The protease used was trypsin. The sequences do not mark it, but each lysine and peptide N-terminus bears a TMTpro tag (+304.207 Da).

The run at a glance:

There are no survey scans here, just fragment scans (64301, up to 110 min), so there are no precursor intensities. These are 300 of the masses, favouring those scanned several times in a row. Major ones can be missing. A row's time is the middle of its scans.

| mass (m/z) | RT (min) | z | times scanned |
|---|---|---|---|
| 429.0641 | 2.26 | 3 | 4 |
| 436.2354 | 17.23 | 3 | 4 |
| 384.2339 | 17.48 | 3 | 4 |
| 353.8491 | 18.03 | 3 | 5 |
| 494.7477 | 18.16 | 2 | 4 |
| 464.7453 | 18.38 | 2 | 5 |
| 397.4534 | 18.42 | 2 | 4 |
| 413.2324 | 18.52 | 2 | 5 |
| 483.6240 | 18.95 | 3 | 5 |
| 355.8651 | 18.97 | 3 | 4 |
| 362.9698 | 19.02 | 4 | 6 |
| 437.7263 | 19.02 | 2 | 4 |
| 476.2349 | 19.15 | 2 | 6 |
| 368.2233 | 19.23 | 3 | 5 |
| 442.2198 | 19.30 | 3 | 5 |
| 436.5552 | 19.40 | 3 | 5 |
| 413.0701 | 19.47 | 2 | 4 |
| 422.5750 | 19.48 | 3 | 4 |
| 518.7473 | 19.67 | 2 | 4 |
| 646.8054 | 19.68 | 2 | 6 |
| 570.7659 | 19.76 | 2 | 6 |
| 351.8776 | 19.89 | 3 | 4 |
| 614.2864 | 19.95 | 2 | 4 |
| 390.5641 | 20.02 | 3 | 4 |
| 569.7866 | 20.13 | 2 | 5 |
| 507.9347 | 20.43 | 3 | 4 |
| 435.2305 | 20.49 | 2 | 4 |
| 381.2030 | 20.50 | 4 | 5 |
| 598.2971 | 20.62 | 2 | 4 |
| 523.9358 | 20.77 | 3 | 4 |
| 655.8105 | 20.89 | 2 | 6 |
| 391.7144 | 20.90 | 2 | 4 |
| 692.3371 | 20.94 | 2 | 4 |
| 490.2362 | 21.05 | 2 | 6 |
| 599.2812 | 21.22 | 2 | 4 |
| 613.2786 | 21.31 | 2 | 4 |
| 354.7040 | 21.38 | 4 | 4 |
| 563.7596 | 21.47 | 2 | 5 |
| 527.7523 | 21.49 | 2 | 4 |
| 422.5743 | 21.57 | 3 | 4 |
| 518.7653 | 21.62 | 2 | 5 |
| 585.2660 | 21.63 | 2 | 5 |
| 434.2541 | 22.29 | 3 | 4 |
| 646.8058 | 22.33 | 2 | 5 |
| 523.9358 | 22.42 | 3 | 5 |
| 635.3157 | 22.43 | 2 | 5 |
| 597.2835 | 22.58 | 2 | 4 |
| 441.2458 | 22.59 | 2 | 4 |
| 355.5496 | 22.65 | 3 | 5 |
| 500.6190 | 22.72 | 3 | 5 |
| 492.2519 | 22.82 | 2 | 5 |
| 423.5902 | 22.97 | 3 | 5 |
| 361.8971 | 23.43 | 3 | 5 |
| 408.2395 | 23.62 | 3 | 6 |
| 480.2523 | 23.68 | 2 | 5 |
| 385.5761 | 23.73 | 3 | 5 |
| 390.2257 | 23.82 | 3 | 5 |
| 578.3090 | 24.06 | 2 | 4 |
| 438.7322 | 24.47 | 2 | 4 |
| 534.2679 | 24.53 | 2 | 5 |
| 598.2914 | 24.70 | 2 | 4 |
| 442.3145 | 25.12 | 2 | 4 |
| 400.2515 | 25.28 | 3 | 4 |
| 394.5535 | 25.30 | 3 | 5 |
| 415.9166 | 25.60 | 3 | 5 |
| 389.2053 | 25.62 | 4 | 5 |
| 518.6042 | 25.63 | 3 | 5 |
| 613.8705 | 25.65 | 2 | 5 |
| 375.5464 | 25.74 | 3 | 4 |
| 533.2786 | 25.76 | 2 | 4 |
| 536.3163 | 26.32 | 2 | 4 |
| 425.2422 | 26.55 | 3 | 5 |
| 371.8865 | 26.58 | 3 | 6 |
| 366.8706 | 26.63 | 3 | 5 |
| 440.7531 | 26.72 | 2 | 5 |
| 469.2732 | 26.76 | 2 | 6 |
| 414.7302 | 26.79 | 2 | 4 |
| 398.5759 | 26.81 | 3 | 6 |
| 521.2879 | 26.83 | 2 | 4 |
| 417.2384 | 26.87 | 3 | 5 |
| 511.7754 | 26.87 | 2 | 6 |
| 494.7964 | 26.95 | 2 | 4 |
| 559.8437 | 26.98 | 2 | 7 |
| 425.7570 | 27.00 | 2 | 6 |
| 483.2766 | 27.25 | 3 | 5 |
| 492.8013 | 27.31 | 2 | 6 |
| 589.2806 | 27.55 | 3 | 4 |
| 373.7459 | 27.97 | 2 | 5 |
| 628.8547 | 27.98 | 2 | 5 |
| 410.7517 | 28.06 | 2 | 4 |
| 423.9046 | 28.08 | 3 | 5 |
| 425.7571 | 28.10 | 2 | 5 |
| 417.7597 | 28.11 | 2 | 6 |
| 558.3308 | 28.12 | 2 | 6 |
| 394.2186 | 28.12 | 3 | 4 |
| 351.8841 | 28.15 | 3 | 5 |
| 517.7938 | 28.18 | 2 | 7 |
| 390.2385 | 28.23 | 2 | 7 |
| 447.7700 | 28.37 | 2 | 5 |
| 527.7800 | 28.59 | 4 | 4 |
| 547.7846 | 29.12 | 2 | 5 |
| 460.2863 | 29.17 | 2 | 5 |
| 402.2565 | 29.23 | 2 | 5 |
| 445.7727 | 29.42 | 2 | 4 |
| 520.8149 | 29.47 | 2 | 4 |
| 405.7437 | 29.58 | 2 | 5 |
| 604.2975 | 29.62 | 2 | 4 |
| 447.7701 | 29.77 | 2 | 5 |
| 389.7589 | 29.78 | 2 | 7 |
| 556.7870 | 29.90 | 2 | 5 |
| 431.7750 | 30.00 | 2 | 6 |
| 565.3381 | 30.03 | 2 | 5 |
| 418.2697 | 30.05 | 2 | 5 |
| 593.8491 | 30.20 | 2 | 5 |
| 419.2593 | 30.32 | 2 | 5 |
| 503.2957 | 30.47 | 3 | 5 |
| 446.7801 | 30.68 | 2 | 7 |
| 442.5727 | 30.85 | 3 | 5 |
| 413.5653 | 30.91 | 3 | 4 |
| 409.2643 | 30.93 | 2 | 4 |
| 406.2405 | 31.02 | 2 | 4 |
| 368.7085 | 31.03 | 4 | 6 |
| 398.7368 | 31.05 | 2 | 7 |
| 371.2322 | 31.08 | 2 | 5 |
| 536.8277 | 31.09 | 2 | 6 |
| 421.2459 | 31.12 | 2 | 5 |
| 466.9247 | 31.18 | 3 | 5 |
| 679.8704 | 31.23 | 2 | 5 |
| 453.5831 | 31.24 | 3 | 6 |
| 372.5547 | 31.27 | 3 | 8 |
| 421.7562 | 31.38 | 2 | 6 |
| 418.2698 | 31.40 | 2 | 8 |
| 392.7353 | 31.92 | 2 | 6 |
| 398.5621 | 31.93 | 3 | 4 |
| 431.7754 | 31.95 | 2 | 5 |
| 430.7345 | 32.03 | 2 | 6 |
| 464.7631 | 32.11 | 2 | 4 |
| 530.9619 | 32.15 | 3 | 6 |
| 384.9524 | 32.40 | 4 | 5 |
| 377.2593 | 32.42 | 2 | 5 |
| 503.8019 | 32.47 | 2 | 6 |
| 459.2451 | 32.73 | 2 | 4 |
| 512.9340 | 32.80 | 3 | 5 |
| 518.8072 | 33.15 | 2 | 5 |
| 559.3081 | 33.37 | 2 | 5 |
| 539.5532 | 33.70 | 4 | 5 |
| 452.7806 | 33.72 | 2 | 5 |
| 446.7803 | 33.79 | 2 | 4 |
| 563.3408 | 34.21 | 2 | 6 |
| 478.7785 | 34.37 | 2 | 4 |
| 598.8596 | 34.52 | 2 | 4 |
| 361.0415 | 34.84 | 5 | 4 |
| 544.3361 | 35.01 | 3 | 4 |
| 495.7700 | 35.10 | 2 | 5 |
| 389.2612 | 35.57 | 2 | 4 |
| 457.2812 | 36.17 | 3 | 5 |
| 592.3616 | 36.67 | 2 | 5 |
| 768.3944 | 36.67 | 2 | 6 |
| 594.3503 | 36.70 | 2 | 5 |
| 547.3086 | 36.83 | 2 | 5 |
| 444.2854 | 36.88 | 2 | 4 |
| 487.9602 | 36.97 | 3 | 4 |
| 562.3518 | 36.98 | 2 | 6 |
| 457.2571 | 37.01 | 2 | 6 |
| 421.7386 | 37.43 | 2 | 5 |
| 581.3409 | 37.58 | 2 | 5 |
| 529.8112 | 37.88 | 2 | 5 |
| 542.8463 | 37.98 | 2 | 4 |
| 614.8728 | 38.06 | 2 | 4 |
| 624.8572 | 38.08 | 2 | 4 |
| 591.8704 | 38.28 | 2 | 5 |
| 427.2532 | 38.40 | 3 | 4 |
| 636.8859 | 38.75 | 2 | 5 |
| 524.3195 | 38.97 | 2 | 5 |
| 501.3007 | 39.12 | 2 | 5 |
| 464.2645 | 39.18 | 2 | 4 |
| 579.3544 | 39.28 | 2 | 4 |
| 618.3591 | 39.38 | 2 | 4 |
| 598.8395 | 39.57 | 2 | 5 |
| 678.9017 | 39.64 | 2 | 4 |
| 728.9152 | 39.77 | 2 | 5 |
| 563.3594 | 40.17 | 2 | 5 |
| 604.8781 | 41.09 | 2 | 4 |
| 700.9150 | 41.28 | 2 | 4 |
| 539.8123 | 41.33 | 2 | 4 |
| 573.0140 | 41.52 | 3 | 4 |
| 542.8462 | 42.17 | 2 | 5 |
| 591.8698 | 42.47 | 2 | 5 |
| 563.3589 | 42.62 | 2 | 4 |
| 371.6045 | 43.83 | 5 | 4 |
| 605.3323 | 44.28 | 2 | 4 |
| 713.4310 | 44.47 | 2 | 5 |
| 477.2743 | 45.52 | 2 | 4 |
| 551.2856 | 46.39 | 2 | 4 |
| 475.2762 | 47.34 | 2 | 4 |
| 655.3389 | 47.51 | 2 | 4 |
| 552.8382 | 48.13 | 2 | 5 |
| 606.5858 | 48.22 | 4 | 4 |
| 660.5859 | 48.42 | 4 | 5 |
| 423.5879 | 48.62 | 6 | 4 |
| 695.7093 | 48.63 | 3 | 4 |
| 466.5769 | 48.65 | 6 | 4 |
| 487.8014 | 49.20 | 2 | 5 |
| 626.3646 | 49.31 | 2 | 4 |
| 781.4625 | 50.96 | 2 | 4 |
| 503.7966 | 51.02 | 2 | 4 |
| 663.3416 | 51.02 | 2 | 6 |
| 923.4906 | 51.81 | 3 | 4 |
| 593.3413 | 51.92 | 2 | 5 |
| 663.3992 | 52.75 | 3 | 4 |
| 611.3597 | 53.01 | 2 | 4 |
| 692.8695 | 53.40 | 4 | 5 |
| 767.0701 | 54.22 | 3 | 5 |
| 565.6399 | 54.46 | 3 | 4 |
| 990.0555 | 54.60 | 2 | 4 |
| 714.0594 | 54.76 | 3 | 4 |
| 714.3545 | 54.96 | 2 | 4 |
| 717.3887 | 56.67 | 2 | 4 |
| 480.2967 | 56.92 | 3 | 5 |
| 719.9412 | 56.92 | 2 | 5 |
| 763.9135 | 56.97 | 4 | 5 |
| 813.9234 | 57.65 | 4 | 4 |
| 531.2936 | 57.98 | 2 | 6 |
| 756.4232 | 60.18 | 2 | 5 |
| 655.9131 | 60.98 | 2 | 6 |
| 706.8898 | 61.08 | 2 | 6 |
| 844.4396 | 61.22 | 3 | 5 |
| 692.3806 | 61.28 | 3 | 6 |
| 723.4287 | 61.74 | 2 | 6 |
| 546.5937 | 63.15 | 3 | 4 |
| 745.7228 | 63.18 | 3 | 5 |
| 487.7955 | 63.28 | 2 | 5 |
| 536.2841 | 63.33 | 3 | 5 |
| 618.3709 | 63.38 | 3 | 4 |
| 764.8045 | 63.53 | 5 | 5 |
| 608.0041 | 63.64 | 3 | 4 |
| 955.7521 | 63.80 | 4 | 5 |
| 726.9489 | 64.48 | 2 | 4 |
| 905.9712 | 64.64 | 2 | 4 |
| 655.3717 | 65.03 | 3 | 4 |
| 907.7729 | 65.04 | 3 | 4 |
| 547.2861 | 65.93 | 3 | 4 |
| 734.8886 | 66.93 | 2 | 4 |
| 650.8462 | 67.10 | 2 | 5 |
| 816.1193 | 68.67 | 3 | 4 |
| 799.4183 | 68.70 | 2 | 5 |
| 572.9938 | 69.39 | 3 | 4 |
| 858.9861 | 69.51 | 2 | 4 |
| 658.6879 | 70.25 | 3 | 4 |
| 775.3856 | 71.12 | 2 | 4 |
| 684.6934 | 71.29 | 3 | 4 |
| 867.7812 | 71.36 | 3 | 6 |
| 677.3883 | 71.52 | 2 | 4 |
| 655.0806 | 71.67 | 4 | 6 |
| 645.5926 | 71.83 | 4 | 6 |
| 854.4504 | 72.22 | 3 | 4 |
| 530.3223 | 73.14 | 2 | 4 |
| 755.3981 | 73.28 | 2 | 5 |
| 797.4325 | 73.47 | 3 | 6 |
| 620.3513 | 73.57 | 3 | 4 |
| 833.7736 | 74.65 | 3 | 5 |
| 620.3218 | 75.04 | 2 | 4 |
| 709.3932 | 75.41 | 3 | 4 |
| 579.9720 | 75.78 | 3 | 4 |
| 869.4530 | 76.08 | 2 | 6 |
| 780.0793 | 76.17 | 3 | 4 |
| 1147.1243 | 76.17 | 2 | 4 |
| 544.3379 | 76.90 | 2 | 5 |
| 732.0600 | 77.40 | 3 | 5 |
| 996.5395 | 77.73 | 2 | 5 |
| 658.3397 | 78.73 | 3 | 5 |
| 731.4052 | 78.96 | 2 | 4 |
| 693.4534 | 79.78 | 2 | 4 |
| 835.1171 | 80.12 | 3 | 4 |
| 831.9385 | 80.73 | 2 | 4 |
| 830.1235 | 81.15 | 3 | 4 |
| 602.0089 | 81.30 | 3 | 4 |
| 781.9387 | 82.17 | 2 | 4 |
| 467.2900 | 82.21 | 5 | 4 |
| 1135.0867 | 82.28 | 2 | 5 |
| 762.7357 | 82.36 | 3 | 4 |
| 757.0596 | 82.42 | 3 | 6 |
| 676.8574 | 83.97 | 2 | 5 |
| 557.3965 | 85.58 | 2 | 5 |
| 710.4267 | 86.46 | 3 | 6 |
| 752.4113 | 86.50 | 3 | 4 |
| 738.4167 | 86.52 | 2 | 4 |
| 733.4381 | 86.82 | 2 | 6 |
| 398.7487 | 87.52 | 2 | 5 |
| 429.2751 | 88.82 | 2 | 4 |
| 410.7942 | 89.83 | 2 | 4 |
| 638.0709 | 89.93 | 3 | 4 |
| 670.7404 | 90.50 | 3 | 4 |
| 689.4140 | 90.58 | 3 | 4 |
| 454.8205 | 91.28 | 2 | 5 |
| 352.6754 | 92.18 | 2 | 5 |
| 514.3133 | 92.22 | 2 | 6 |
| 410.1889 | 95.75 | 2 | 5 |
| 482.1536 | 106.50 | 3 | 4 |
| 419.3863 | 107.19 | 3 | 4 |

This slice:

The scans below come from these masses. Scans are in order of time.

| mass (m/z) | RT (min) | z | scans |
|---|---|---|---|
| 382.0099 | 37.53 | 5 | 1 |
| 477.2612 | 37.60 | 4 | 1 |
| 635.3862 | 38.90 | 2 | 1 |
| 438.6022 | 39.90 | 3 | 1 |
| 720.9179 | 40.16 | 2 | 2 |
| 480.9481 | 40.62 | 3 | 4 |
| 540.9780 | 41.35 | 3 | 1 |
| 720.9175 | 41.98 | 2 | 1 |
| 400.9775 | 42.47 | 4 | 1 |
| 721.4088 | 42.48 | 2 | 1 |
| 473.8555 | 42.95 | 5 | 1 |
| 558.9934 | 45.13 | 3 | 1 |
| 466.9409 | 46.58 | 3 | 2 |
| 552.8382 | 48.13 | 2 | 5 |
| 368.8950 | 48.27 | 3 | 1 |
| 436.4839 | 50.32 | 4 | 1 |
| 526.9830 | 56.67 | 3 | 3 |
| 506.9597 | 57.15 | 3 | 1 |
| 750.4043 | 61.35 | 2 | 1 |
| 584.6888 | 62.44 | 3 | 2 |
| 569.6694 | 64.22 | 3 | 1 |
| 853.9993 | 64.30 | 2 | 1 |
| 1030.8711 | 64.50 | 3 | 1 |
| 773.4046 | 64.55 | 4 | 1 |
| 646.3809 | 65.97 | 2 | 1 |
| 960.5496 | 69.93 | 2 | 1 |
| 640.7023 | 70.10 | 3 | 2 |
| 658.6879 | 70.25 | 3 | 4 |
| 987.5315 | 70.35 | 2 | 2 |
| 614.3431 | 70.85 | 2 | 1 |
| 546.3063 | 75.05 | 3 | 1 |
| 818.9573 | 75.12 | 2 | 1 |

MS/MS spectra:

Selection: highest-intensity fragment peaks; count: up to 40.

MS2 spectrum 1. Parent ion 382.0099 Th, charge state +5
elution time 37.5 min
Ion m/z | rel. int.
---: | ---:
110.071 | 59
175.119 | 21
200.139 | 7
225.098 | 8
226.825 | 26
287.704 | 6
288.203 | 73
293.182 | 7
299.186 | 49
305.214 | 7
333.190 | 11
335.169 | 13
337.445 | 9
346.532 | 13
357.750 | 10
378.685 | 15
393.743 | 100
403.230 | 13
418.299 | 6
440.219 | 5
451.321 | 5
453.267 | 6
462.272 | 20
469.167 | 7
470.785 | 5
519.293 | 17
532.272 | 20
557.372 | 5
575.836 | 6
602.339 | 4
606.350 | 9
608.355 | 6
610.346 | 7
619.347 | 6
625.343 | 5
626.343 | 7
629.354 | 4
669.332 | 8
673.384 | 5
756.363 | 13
Peak identities: 110.071: H immonium; 175.119: y1; 225.098: int. SH; 287.704: b2++; 288.203: y2; 305.214: whole tag; 335.169: y5++; 346.532: b6+++; 378.685: y6++; 393.743: b4++; 403.230: y3; 418.299: b1; 453.267: b5-H2O++; 462.272: b5++; 469.167: int. SHED; 519.293: b6++; 532.272: y4; 557.372: b2-NH3; 575.836: b7++; 610.346: b8-H2O++; 619.347: b8++; 669.332: y5; 756.363: y6
Likeliest peptide: LRPDHNLSHEDIR (confidence 0.99)

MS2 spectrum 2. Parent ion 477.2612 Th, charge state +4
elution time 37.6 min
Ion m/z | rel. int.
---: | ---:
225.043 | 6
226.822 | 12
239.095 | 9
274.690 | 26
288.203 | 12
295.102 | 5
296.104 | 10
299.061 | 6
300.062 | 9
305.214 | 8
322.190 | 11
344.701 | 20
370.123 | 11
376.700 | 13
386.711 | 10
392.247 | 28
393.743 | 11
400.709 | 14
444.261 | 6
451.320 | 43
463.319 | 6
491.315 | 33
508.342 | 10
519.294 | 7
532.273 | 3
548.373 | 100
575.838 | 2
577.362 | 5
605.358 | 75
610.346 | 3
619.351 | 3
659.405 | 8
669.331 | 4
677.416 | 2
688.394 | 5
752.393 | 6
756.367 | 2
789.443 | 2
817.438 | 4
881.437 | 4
The same neutral mass as scan 1, in a different charge state and at about the same time. Recurring here: scan 1's b4++, b6++, b7++, b8++, y2, y4, y5 and y6.
Peak identities: 288.203: y2; 305.214: whole tag; 393.743: b4++; 519.294: b6++; 532.273: y4; 575.838: b7++; 610.346: b8-H2O++; 619.351: b8++; 669.331: y5; 756.367: y6
Likeliest peptide: LRPDHNLSHEDIR (confidence 0.90)
Another precursor seems to contribute: SVNM(+15.99)EPK (3+, m/z 476.94): 451.320: y1; 491.315: b2; 548.373: y2; 605.358: b3; 677.416: y3; 752.393: b4; 881.437: b5

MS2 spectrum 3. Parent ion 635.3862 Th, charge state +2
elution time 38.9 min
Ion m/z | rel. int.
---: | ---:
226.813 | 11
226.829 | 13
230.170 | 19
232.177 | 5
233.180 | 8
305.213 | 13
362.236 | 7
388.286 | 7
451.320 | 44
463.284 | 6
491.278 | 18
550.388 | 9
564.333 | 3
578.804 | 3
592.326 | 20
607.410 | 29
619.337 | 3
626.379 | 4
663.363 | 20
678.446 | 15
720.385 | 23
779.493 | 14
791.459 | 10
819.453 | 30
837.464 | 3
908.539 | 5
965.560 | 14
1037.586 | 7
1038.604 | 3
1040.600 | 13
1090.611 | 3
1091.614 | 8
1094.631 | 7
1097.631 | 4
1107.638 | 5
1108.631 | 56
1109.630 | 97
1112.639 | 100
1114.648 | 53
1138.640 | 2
Peak identities: 305.213: whole tag; 362.236: b1; 451.320: y1; 463.284: a2; 491.278: b2; 550.388: y2; 564.333: a3; 592.326: b3; 607.410: y3; 626.379: parent-H2O++; 663.363: b4; 678.446: y4; 720.385: b5; 779.493: y5; 791.459: a6; 819.453: b6; 908.539: y6
Likeliest peptide: GETAGVK (confidence 0.99)

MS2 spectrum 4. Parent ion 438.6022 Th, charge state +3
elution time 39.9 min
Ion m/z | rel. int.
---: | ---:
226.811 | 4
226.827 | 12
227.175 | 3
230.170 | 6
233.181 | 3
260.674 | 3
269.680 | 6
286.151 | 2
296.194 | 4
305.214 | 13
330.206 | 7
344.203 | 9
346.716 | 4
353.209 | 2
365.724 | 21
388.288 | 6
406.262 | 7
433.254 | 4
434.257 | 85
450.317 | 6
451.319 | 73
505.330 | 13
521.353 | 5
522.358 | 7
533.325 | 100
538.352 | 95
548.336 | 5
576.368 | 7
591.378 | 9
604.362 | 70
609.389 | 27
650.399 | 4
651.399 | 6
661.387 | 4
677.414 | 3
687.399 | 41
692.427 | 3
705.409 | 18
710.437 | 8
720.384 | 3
Peak identities: 260.674: y2-H2O++; 269.680: y2++; 296.194: y3-H2O++; 305.214: whole tag; 346.716: y4-H2O++; 406.262: a1; 434.257: b1; 451.319: y1; 505.330: a2; 533.325: b2; 538.352: y2; 576.368: a3; 591.378: y3-H2O; 604.362: b3; 609.389: y3; 677.414: a4; 687.399: b4-H2O; 692.427: y4-H2O; 705.409: b4; 710.437: y4
Likeliest peptide: EVATASK (confidence 0.99)

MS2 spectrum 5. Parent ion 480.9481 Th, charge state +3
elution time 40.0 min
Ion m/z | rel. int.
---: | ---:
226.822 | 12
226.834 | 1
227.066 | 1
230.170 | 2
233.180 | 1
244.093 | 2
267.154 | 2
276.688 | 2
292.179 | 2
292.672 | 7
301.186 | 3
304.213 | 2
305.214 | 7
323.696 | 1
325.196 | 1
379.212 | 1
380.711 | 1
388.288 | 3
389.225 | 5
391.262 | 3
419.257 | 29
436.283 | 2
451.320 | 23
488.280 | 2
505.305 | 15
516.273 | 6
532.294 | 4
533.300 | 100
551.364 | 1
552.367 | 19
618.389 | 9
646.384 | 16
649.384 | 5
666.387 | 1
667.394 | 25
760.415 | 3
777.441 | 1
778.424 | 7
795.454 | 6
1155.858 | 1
Peak identities: 244.093: int. QD; 276.688: y2++; 305.214: whole tag; 325.196: y3-H2O++; 389.225: y4-H2O++; 391.262: a1; 419.257: b1; 451.320: y1; 505.305: a2; 516.273: b2-NH3; 533.300: b2; 552.367: y2; 618.389: a3; 646.384: b3; 649.384: y3-H2O; 667.394: y3; 777.441: y4-H2O; 778.424: y4-NH3; 795.454: y4
Likeliest peptide: NNLQDTK (confidence 0.99)

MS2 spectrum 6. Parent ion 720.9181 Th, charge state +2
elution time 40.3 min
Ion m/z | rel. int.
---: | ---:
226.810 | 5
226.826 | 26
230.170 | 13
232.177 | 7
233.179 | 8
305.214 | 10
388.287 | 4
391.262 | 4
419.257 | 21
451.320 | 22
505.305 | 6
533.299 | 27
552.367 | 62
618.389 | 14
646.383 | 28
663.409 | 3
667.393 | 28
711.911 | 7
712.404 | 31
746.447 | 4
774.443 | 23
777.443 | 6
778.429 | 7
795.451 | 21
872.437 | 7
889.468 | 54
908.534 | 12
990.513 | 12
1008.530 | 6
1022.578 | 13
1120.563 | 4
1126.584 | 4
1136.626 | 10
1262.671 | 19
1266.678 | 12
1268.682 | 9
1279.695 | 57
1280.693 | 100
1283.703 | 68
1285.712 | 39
Same neutral mass as scan 5, at another charge and at about the same time. Recurring here: that scan's b1, b2, b3, y1, y2, y3 and y4.
Peak identities: 305.214: whole tag; 391.262: a1; 419.257: b1; 451.320: y1; 505.305: a2; 533.299: b2; 552.367: y2; 618.389: a3; 646.383: b3; 667.393: y3; 711.911: parent-H2O++; 712.404: parent-NH3++; 746.447: a4; 774.443: b4; 777.443: y4-H2O; 778.429: y4-NH3; 795.451: y4; 872.437: b5-NH3; 889.468: b5; 908.534: y5; 990.513: b6; 1022.578: y6
Likeliest peptide: NNLQDTK (confidence 0.99)

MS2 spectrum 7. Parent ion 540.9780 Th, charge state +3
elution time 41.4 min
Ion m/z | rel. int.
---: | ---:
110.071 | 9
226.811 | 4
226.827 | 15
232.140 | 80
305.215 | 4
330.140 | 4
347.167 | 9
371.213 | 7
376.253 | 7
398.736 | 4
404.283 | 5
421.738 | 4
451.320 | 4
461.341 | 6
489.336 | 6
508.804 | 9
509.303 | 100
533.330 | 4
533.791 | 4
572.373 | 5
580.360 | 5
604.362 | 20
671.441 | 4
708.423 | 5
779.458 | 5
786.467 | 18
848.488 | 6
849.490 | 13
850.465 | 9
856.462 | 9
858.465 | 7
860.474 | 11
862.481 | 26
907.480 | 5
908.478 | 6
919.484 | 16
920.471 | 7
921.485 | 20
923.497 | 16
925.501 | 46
Peak identities: 110.071: H immonium; 305.215: whole tag; 371.213: b4++; 421.738: b5++; 451.320: y1; 533.330: b2; 580.360: y2; 604.362: b3; 708.423: y3; 779.458: y4
Likeliest peptide: DLAHTAQEK (confidence 0.99)

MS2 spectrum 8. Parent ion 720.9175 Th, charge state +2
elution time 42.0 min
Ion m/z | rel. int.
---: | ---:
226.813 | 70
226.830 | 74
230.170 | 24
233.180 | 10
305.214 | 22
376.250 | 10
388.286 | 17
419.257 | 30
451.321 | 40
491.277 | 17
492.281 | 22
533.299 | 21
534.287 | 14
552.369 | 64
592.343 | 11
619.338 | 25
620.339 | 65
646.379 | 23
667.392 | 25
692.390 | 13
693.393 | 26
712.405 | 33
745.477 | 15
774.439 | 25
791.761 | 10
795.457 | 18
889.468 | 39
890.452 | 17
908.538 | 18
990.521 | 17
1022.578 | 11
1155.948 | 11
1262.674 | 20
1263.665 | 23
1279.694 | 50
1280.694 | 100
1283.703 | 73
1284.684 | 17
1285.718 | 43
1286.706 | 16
The same precursor as scan 6, but 2 min later. Shared peaks include that scan's b5, b6, y1, y2, y3, y4, y5 and y6.
Peak identities: 305.214: whole tag; 419.257: b1; 451.321: y1; 533.299: b2; 552.369: y2; 646.379: b3; 667.392: y3; 712.405: parent-NH3++; 774.439: b4; 795.457: y4; 889.468: b5; 908.538: y5; 990.521: b6; 1022.578: y6
Likeliest peptide: NNLQDTK (confidence 0.99)

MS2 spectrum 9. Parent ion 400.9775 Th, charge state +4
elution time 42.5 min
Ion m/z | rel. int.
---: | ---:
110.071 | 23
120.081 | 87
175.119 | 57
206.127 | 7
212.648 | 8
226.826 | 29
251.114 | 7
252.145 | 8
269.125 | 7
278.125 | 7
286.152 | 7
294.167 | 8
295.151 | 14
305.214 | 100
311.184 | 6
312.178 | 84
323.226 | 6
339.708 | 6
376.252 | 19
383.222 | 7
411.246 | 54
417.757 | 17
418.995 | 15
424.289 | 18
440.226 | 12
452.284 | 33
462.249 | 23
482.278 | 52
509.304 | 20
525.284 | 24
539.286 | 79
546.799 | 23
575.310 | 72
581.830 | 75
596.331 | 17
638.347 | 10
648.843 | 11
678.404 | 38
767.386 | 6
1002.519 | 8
Peak identities: 110.071: H immonium; 120.081: F immonium; 175.119: y1; 206.127: y3++; 286.152: int. ER; 294.167: y2-H2O; 295.151: y2-NH3; 305.214: whole tag; 311.184: int. RPG; 312.178: y2; 339.708: y6++; 411.246: y3; 417.757: y7++; 424.289: a1; 440.226: int. ERPG; 452.284: b1; 462.249: b5++; 482.278: y8++; 509.304: b2; 539.286: b7++; 546.799: y9++; 575.310: y10++; 638.347: b3; 678.404: y6; 767.386: b4
Likeliest peptide: FGEERPGIVHR (confidence 0.99)

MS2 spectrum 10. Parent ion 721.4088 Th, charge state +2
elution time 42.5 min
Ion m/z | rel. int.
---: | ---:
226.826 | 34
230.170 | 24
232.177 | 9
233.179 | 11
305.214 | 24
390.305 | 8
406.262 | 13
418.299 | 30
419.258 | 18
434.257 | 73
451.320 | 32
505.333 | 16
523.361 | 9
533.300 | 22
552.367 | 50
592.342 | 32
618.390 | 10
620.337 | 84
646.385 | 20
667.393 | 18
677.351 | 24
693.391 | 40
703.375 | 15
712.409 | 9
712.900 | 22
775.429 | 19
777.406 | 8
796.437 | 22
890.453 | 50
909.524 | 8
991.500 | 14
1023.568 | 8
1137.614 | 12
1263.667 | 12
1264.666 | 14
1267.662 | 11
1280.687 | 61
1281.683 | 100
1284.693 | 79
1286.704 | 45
Relative to scan 5, this peptide measures about 0.98 Da heavier. Shared peaks include that scan's b1, b2, b3, y1, y2 and y3. Moved by the same mass: that scan's y4 to 796.437.
Peak identities: 305.214: whole tag; 419.258: b1; 451.320: y1; 533.300: b2; 552.367: y2; 618.390: a3; 646.385: b3; 667.393: y3; 712.409: parent-H2O++; 712.900: parent-NH3++; 775.429: b4; 796.437: y4; 890.453: b5; 909.524: y5; 991.500: b6; 1023.568: y6
Likeliest peptide: NNLQ(+0.98)DTK (confidence 0.99)

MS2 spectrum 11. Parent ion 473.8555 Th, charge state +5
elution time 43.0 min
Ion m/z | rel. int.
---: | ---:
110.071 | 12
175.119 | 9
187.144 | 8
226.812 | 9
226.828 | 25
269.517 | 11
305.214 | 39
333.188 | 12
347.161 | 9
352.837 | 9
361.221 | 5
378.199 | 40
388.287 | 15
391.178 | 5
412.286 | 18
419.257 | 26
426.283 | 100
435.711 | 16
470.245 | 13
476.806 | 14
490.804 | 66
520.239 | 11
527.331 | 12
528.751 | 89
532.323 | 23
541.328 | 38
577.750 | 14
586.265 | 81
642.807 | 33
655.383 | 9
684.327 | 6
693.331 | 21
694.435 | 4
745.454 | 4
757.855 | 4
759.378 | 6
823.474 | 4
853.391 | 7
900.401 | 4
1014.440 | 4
Peak identities: 110.071: H immonium; 175.119: y1; 305.214: whole tag; 333.188: y3; 352.837: y8+++; 378.199: y6++; 391.178: y9+++; 419.257: b1; 426.283: b2++; 435.711: y7++; 470.245: y4; 490.804: b3++; 520.239: y8-NH3++; 528.751: y8++; 532.323: b4-H2O++; 541.328: b4++; 577.750: y9-NH3++; 586.265: y9++; 642.807: y10++; 655.383: b6++; 684.327: y11-H2O++; 693.331: y11++; 757.855: y12++; 853.391: y7-NH3
Likeliest peptide: NKETLDWDREHGTR (confidence 0.99)

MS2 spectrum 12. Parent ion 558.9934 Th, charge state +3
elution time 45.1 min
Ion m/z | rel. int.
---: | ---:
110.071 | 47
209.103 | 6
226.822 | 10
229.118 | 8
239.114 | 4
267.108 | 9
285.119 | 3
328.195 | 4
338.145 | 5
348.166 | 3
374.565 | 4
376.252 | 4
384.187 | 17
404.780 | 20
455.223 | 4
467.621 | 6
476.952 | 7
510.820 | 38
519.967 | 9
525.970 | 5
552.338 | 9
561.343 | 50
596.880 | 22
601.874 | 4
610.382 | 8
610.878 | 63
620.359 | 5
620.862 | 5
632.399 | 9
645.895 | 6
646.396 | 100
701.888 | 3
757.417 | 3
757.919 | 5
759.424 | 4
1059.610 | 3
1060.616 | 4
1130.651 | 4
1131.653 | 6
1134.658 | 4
Peak identities: 110.071: H immonium; 209.103: int. AH; 229.118: y2-H2O; 239.114: int. HE-CO; 267.108: int. HE; 338.145: int. AHE; 376.252: b1; 384.187: y3; 404.780: b2++; 455.223: y4; 510.820: b4++; 552.338: b5-H2O++; 561.343: b5++; 601.874: b6-H2O++; 610.878: b6++; 646.396: b7++
Likeliest peptide: AKPDTVAHEV (confidence 0.99)

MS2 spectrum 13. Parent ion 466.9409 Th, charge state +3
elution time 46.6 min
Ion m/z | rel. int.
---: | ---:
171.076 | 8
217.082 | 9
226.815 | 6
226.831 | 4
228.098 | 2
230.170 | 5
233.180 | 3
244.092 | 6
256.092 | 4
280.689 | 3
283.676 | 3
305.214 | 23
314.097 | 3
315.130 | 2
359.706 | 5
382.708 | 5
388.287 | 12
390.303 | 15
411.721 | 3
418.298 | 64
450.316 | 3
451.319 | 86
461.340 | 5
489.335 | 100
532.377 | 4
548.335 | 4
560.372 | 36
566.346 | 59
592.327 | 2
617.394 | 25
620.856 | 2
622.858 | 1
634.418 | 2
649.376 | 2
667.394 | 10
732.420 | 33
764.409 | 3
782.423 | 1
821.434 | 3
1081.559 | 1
Peak identities: 217.082: int. DT; 244.092: int. AGD; 283.676: y2++; 305.214: whole tag; 315.130: int. AAGD; 382.708: y4-H2O++; 390.303: a1; 418.298: b1; 451.319: y1; 461.340: a2; 489.335: b2; 532.377: a3; 548.335: y2-H2O; 560.372: b3; 566.346: y2; 617.394: b4; 667.394: y3; 732.420: b5; 764.409: y4-H2O; 782.423: y4; 821.434: y5-H2O
Likeliest peptide: LAAGDTDK (confidence 0.99)

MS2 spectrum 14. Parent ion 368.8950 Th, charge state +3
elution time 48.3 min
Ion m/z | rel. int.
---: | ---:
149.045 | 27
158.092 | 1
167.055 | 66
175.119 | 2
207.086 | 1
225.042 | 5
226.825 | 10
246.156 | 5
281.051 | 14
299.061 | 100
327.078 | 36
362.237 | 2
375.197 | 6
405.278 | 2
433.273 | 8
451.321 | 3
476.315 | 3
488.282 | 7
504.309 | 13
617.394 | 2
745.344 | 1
Peak identities: 158.092: y1-NH3; 175.119: y1; 246.156: y2; 362.237: b1; 375.197: y3; 405.278: a2; 433.273: b2; 476.315: a3; 488.282: y4; 504.309: b3; 617.394: b4
Likeliest peptide: GAAIIEAR (confidence 0.99)

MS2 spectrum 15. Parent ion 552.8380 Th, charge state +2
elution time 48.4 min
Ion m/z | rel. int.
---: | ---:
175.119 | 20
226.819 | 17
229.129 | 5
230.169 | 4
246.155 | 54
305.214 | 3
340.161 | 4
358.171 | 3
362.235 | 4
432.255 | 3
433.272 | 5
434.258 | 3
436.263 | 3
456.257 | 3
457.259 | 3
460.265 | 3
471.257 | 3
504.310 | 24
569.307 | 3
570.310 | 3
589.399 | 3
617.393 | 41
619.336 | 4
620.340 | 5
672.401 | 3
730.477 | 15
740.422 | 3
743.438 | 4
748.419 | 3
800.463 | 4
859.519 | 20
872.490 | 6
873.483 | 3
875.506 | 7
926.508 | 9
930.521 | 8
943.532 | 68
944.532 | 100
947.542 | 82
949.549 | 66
The same neutral mass as scan 14, at another charge and at about the same time. Recurring here: scan 14's b1, b2, b3, b4, y1 and y2.
Peak identities: 175.119: y1; 229.129: y2-NH3; 246.155: y2; 305.214: whole tag; 358.171: y3-NH3; 362.235: b1; 433.272: b2; 471.257: y4-NH3; 504.310: b3; 589.399: a4; 617.393: b4; 672.401: y6; 730.477: b5; 743.438: y7; 859.519: b6
Likeliest peptide: GAAIIEAR (confidence 0.99)

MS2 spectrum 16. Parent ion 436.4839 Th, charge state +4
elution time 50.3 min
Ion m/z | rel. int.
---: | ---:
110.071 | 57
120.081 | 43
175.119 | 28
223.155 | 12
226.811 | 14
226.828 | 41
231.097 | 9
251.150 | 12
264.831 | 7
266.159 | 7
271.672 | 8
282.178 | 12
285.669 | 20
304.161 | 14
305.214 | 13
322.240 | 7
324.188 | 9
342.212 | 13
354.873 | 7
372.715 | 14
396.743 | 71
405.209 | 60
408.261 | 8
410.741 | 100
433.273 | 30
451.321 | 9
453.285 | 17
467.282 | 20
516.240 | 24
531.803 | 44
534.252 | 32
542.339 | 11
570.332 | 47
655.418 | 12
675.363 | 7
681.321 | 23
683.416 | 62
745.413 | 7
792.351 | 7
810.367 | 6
Peak identities: 110.071: H immonium; 120.081: F immonium; 175.119: y1; 223.155: int. HL-CO; 231.097: int. ET; 251.150: int. HL; 285.669: b2++; 304.161: y2; 305.214: whole tag; 342.212: b3++; 354.873: b6+++; 405.209: y3; 410.741: b4++; 433.273: b1; 467.282: b5++; 516.240: y4-H2O; 531.803: b6++; 534.252: y4; 542.339: a2; 570.332: b2; 655.418: a3; 681.321: y5; 683.416: b3; 792.351: y6-H2O; 810.367: y6
Likeliest peptide: QHLHLEFETER (confidence 0.99)

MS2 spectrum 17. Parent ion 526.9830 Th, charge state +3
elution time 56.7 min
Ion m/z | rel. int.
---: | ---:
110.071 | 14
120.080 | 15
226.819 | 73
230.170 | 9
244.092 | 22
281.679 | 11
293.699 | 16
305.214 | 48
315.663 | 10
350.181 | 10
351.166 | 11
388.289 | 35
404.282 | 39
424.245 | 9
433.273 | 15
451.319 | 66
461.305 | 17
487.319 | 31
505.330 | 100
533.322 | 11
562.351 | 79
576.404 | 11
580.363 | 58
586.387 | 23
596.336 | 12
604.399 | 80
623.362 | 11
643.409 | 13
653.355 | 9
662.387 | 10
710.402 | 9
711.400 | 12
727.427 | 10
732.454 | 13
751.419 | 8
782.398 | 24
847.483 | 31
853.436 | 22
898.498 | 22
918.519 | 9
Peak identities: 244.092: int. QD; 281.679: y2++; 305.214: whole tag; 404.282: b1; 424.245: y5++; 451.319: y1; 487.319: b2-H2O; 505.330: b2; 562.351: y2; 576.404: a3; 586.387: b3-H2O; 604.399: b3; 643.409: y3-H2O; 732.454: b4; 847.483: b5; 918.519: b6
Likeliest peptide: VTVQDAVE(-18.01)K (confidence 0.55); else VTVQD(-18.01)AVEK (confidence 0.30)
These differ only in where the modification sits.

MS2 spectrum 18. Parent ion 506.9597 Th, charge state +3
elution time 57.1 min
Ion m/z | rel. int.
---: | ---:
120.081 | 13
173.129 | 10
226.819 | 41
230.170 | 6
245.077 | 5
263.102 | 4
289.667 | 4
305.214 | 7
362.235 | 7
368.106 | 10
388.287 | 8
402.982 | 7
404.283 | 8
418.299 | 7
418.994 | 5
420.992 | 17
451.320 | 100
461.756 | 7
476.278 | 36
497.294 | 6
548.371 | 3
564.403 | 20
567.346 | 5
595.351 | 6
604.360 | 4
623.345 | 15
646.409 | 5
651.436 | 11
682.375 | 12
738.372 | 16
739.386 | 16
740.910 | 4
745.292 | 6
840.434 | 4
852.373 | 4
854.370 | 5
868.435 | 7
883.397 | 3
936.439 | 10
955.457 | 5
Peak identities: 305.214: whole tag; 404.283: b1; 451.320: y1; 564.403: y2; 567.346: b2; 651.436: y3; 682.375: b3; 739.386: b4; 868.435: b5; 955.457: b6
Likeliest peptide: VYDGESLK (confidence 0.99)

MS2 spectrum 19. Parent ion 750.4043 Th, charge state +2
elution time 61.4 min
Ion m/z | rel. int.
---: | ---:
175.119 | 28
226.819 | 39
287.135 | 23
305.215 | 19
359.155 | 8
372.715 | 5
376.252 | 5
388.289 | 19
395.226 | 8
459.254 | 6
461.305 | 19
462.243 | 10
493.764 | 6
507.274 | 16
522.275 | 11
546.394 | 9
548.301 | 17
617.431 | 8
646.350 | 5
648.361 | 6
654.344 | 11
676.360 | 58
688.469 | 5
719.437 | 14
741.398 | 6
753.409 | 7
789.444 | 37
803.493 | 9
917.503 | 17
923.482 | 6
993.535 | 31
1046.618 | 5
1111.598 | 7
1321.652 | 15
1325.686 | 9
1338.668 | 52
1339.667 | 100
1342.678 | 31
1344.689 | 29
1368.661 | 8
Peak identities: 175.119: y1; 305.215: whole tag; 507.274: b2; 646.350: y6; 654.344: b3; 741.398: parent-H2O++; 753.409: b4; 923.482: b6-H2O; 993.535: y9; 1111.598: b8; 1325.686: b10
Likeliest peptide: SDFVTSVAVDR (confidence 0.99)

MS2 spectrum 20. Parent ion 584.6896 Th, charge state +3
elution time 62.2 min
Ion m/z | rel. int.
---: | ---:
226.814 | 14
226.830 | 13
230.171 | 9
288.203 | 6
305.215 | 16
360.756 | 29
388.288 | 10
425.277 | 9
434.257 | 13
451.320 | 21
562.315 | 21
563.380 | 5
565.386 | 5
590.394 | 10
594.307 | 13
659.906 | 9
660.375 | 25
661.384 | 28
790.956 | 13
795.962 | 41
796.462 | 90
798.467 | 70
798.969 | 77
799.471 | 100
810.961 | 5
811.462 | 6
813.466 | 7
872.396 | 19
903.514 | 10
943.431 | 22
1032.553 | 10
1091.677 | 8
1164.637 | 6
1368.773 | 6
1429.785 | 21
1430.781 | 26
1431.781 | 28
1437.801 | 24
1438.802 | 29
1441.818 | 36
Peak identities: 305.215: whole tag; 360.756: y3++; 425.277: y4++; 434.257: b1; 451.320: y1; 562.315: b2; 590.394: y2-NH3; 659.906: y8++; 661.384: b3; 903.514: b5; 1032.553: b6; 1091.677: y6
Likeliest peptide: EQVLEEIRK (confidence 0.99)

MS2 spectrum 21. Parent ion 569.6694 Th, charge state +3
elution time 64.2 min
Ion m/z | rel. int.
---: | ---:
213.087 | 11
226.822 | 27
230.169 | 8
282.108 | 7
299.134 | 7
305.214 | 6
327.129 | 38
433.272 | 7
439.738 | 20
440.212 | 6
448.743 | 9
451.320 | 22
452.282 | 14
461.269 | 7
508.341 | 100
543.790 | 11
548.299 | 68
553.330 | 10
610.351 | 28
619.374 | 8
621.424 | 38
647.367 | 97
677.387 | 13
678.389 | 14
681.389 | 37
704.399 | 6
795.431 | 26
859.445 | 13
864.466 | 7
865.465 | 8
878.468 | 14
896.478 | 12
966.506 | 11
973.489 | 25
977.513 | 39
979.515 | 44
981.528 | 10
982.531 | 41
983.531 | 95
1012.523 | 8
Peak identities: 305.214: whole tag; 327.129: int. PDN; 433.272: b1; 440.212: int. PDNL; 451.320: y1; 508.341: y2; 548.299: b2; 619.374: a3; 621.424: y3; 647.367: b3; 859.445: b5; 973.489: b6
Likeliest peptide: QDVPDNLIGK (confidence 0.99)

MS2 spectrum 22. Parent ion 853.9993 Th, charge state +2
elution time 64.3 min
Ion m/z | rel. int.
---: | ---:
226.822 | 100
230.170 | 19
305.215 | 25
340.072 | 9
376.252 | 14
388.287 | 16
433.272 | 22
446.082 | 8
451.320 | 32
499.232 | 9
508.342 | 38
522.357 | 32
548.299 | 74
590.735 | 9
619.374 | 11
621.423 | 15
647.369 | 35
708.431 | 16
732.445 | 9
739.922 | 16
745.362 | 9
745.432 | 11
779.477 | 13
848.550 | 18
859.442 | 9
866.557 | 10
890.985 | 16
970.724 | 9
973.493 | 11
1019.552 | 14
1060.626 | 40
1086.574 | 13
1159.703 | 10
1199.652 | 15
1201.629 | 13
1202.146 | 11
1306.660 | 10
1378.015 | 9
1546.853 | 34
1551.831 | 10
Same neutral mass as scan 21, in a different charge state and at about the same time. Recurring here: scan 21's b1, b2, b3, b5, b6, y1, y2 and y3.
Peak identities: 305.215: whole tag; 433.272: b1; 451.320: y1; 508.342: y2; 548.299: b2; 619.374: a3; 621.423: y3; 647.369: b3; 848.550: y5; 859.442: b5; 973.493: b6; 1060.626: y7; 1086.574: b7; 1159.703: y8; 1199.652: b8
Likeliest peptide: QDVPDNLIGK (confidence 0.99)

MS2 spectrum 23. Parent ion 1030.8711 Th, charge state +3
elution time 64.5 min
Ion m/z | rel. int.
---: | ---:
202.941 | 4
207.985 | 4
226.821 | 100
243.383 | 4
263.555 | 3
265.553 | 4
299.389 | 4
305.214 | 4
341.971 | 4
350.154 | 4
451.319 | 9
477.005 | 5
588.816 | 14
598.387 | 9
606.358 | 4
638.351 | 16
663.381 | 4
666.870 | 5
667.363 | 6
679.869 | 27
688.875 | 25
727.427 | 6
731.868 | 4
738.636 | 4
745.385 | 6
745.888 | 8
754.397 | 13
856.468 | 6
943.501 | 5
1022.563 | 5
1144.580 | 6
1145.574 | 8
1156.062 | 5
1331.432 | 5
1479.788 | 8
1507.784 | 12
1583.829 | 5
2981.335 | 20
Peak identities: 305.214: whole tag; 451.319: y1; 588.816: b8++; 598.387: y2; 638.351: b9++; 663.381: b3; 679.869: b10-H2O++; 688.875: b10++; 727.427: y3; 745.385: b11-H2O++; 745.888: b11-NH3++; 754.397: b11++; 856.468: y4; 943.501: y5; 1144.580: y7; 1145.574: y7 isotope; 1479.788: a11; 1507.784: b11; 1583.829: y11
Likeliest peptide: RSDVATQNVTMPLTQNSSEEFK (confidence 0.99)

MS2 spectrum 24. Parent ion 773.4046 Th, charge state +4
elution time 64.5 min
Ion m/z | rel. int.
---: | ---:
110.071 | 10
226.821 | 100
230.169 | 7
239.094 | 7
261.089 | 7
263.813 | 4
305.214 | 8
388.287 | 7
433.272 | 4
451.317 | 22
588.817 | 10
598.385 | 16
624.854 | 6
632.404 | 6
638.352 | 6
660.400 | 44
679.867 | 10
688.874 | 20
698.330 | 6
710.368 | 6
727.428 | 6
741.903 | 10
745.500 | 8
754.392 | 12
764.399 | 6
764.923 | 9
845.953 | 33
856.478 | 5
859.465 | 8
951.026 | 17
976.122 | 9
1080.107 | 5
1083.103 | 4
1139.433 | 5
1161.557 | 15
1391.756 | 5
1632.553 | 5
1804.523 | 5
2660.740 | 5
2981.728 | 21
Same neutral mass as scan 23, at another charge and at about the same time. Recurring here: that scan's b8++, b9++, b10++, b11++, y1, y2, y3 and y4.
Peak identities: 305.214: whole tag; 451.317: y1; 588.817: b8++; 598.385: y2; 638.352: b9++; 679.867: b10-H2O++; 688.874: b10++; 727.428: y3; 754.392: b11++; 856.478: y4; 859.465: b13++
Likeliest peptide: RSDVATQNVTMPLTQNSSEEFK (confidence 0.90)

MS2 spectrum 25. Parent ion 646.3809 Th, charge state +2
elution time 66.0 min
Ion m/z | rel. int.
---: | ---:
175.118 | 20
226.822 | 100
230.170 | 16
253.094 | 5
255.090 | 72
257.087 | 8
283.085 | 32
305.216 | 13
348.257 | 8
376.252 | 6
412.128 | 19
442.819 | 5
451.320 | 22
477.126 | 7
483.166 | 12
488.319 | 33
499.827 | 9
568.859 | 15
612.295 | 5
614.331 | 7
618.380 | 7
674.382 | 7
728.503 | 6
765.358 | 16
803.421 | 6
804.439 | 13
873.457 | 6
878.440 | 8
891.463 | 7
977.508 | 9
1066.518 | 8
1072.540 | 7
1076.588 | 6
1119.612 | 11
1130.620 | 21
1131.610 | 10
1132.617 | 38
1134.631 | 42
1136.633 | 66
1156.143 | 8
Peak identities: 175.118: y1; 305.216: whole tag; 348.257: a1; 376.252: b1; 488.319: y4; 618.380: b3; 674.382: y6; 803.421: y7; 804.439: b5; 873.457: b6-H2O; 891.463: b6
Likeliest peptide: ALEADSILR (confidence 0.99)

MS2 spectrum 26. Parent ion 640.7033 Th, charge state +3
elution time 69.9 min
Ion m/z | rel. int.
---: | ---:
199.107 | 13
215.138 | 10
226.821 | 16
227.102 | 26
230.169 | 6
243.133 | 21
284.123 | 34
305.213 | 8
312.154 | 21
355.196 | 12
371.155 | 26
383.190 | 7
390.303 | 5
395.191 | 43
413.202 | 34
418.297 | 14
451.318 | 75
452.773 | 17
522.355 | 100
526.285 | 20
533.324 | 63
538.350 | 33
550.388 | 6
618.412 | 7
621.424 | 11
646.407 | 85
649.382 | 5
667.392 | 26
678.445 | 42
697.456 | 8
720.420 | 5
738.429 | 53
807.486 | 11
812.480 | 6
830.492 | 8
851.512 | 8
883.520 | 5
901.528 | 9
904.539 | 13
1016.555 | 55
Peak identities: 199.107: int. PE-CO; 227.102: int. PE; 284.123: int. ADP; 305.213: whole tag; 371.155: int. PSAD; 383.190: int. PEGV; 390.303: a1; 413.202: int. DLPS; 418.297: b1; 451.318: y1; 452.773: y6++; 522.355: y2; 533.324: b2; 618.412: a3; 621.424: y3; 646.407: b3; 678.445: y4; 807.486: y5; 812.480: b5-H2O; 830.492: b5; 883.520: b6-H2O; 901.528: b6; 904.539: y6; 1016.555: b7
Likeliest peptide: IDLPSADPEGVAK (confidence 0.99)

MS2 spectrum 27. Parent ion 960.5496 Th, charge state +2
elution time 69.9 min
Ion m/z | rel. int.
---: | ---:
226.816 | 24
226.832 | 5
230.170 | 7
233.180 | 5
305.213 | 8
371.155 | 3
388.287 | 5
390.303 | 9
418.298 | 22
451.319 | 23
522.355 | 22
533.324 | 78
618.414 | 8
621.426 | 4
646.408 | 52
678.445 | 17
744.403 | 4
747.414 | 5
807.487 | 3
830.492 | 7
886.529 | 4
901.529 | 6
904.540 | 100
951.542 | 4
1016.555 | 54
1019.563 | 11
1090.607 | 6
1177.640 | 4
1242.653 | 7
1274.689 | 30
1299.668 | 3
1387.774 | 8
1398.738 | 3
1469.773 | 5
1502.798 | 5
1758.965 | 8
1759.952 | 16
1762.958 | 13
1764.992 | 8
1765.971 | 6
The same neutral mass as scan 26, at another charge and at about the same time. The peaks in common include scan 26's b6, b7, y1, y2, y3, y4, y5 and y6.
Peak identities: 305.213: whole tag; 371.155: int. PSAD; 390.303: a1; 418.298: b1; 451.319: y1; 522.355: y2; 533.324: b2; 618.414: a3; 621.426: y3; 646.408: b3; 678.445: y4; 807.487: y5; 830.492: b5; 886.529: y6-H2O; 901.529: b6; 904.540: y6; 951.542: parent-H2O++; 1016.555: b7; 1019.563: y7; 1090.607: y8; 1177.640: y9; 1242.653: b9; 1274.689: y10; 1299.668: b10; 1387.774: y11; 1398.738: b11; 1469.773: b12; 1502.798: y12
Likeliest peptide: IDLPSADPEGVAK (confidence 0.99)

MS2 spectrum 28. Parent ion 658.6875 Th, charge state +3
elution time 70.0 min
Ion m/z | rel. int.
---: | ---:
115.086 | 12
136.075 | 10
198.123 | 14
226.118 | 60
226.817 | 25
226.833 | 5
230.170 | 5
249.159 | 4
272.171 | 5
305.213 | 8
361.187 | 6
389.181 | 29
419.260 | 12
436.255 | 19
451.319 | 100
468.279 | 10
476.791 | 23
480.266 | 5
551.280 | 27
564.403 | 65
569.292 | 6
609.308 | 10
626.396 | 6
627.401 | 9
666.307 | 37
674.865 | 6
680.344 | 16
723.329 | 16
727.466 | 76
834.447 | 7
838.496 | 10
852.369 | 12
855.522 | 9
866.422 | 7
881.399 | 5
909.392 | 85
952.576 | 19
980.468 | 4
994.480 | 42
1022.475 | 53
Peak identities: 136.075: Y immonium; 198.123: int. PQ-CO; 226.118: int. PQ; 305.213: whole tag; 389.181: int. PQY; 436.255: b1; 451.319: y1; 468.279: y5-NH3++; 476.791: y5++; 551.280: b2; 564.403: y2; 666.307: b3; 723.329: b4; 727.466: y3; 838.496: y4-NH3; 852.369: b5; 855.522: y4; 881.399: a6; 909.392: b6; 952.576: y5; 994.480: a7; 1022.475: b7
Likeliest peptide: MDN(+0.98)GEGLPQYIK (confidence 0.99)

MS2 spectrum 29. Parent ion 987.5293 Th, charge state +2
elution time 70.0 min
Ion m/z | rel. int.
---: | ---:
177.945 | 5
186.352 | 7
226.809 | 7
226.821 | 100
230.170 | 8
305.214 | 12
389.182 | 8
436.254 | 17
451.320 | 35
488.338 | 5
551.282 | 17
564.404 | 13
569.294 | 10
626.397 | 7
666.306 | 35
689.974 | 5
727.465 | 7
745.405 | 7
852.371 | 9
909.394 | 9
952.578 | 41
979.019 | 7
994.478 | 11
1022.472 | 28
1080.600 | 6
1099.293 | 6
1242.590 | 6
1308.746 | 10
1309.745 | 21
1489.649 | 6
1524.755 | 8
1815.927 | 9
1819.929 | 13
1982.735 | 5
Same neutral mass as scan 28, at another charge and at about the same time. Shared peaks include that scan's b3, b5, b6, b7, y1, y2, y3 and y5.
Peak identities: 305.214: whole tag; 389.182: int. PQY; 436.254: b1; 451.320: y1; 551.282: b2; 564.404: y2; 666.306: b3; 727.465: y3; 852.371: b5; 909.394: b6; 952.578: y5; 979.019: parent-NH3++; 994.478: a7; 1022.472: b7; 1308.746: y9
Likeliest peptide: MDN(+0.98)GEGLPQYIK (confidence 0.99)

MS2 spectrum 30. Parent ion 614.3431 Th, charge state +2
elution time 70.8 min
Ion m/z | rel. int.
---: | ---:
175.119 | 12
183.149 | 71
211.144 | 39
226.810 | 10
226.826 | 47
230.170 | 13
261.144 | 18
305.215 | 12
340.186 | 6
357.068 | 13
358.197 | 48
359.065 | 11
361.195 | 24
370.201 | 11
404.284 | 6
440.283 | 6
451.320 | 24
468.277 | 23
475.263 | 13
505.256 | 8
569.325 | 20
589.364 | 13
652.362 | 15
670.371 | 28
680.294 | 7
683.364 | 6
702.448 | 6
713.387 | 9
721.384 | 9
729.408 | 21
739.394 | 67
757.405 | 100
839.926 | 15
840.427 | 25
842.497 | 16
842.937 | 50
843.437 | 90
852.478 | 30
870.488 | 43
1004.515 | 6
Peak identities: 183.149: int. LP-CO; 211.144: int. LP; 261.144: y2; 305.215: whole tag; 340.186: y3-H2O; 358.197: y3; 440.283: a1; 468.277: b1; 569.325: b2; 652.362: b3-H2O; 670.371: b3; 729.408: a4; 739.394: b4-H2O; 757.405: b4; 842.497: a5; 852.478: b5-H2O; 870.488: b5
Likeliest peptide: YTTSLPIE (confidence 0.90)

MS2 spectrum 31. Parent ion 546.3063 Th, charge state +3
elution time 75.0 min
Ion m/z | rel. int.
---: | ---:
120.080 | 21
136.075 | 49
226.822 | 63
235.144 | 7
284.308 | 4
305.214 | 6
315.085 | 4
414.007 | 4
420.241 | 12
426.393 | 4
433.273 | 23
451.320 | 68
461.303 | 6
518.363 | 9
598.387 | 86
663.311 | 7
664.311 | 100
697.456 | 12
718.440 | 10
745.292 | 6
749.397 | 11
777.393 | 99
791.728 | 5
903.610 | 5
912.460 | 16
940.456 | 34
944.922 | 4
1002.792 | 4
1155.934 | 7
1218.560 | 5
Peak identities: 120.080: F immonium; 136.075: Y immonium; 305.214: whole tag; 420.241: b1; 451.320: y1; 598.387: y2; 664.311: b3; 697.456: y3; 749.397: a4; 777.393: b4; 912.460: a5; 940.456: b5
Likeliest peptide: DEDLYVFK (confidence 0.99)

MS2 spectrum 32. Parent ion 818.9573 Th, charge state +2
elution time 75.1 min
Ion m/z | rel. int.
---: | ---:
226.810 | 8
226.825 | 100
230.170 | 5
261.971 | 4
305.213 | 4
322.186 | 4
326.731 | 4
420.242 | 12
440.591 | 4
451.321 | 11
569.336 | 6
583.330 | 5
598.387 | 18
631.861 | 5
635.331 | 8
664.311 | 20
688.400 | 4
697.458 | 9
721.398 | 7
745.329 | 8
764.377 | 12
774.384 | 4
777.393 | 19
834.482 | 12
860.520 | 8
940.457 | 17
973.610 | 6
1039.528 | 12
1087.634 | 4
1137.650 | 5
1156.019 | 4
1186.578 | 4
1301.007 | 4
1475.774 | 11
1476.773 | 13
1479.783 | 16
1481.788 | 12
Same neutral mass as scan 31, at another charge and at about the same time. Shared peaks include that scan's b1, b3, b4, b5, y1, y2 and y3.
Peak identities: 305.213: whole tag; 420.242: b1; 451.321: y1; 598.387: y2; 664.311: b3; 697.458: y3; 777.393: b4; 860.520: y4; 940.457: b5; 973.610: y5; 1039.528: b6
Likeliest peptide: DEDLYVFK (confidence 0.99)

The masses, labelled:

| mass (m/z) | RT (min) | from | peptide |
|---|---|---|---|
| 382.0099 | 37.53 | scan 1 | LRPDHNLSHEDIR |
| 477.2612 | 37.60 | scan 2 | LRPDHNLSHEDIR |
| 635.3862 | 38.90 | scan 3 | GETAGVK |
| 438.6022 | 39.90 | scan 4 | EVATASK |
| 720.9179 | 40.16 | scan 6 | NNLQDTK |
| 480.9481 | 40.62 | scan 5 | NNLQDTK |
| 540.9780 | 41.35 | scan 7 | DLAHTAQEK |
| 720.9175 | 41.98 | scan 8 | NNLQDTK |
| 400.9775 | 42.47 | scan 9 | FGEERPGIVHR |
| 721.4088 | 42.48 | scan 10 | NNLQ(+0.98)DTK |
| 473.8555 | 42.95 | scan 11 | NKETLDWDREHGTR |
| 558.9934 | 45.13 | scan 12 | AKPDTVAHEV |
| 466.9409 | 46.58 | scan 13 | LAAGDTDK |
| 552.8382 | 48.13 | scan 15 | GAAIIEAR |
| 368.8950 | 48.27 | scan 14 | GAAIIEAR |
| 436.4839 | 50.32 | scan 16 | QHLHLEFETER |
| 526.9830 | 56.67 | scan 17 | VTVQDAVE(-18.01)K (site uncertain) |
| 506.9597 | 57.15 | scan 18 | VYDGESLK |
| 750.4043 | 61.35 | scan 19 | SDFVTSVAVDR |
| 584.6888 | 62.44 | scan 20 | EQVLEEIRK |
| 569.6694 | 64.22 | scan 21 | QDVPDNLIGK |
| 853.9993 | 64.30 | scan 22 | QDVPDNLIGK |
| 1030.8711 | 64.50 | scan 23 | RSDVATQNVTMPLTQNSSEEFK |
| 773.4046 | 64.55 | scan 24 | RSDVATQNVTMPLTQNSSEEFK |
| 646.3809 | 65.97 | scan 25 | ALEADSILR |
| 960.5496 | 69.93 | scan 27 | IDLPSADPEGVAK |
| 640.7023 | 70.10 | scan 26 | IDLPSADPEGVAK |
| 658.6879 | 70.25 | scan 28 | MDN(+0.98)GEGLPQYIK |
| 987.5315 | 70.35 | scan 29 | MDN(+0.98)GEGLPQYIK |
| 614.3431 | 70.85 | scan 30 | YTTSLPIE |
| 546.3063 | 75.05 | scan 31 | DEDLYVFK |
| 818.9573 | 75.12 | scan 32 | DEDLYVFK |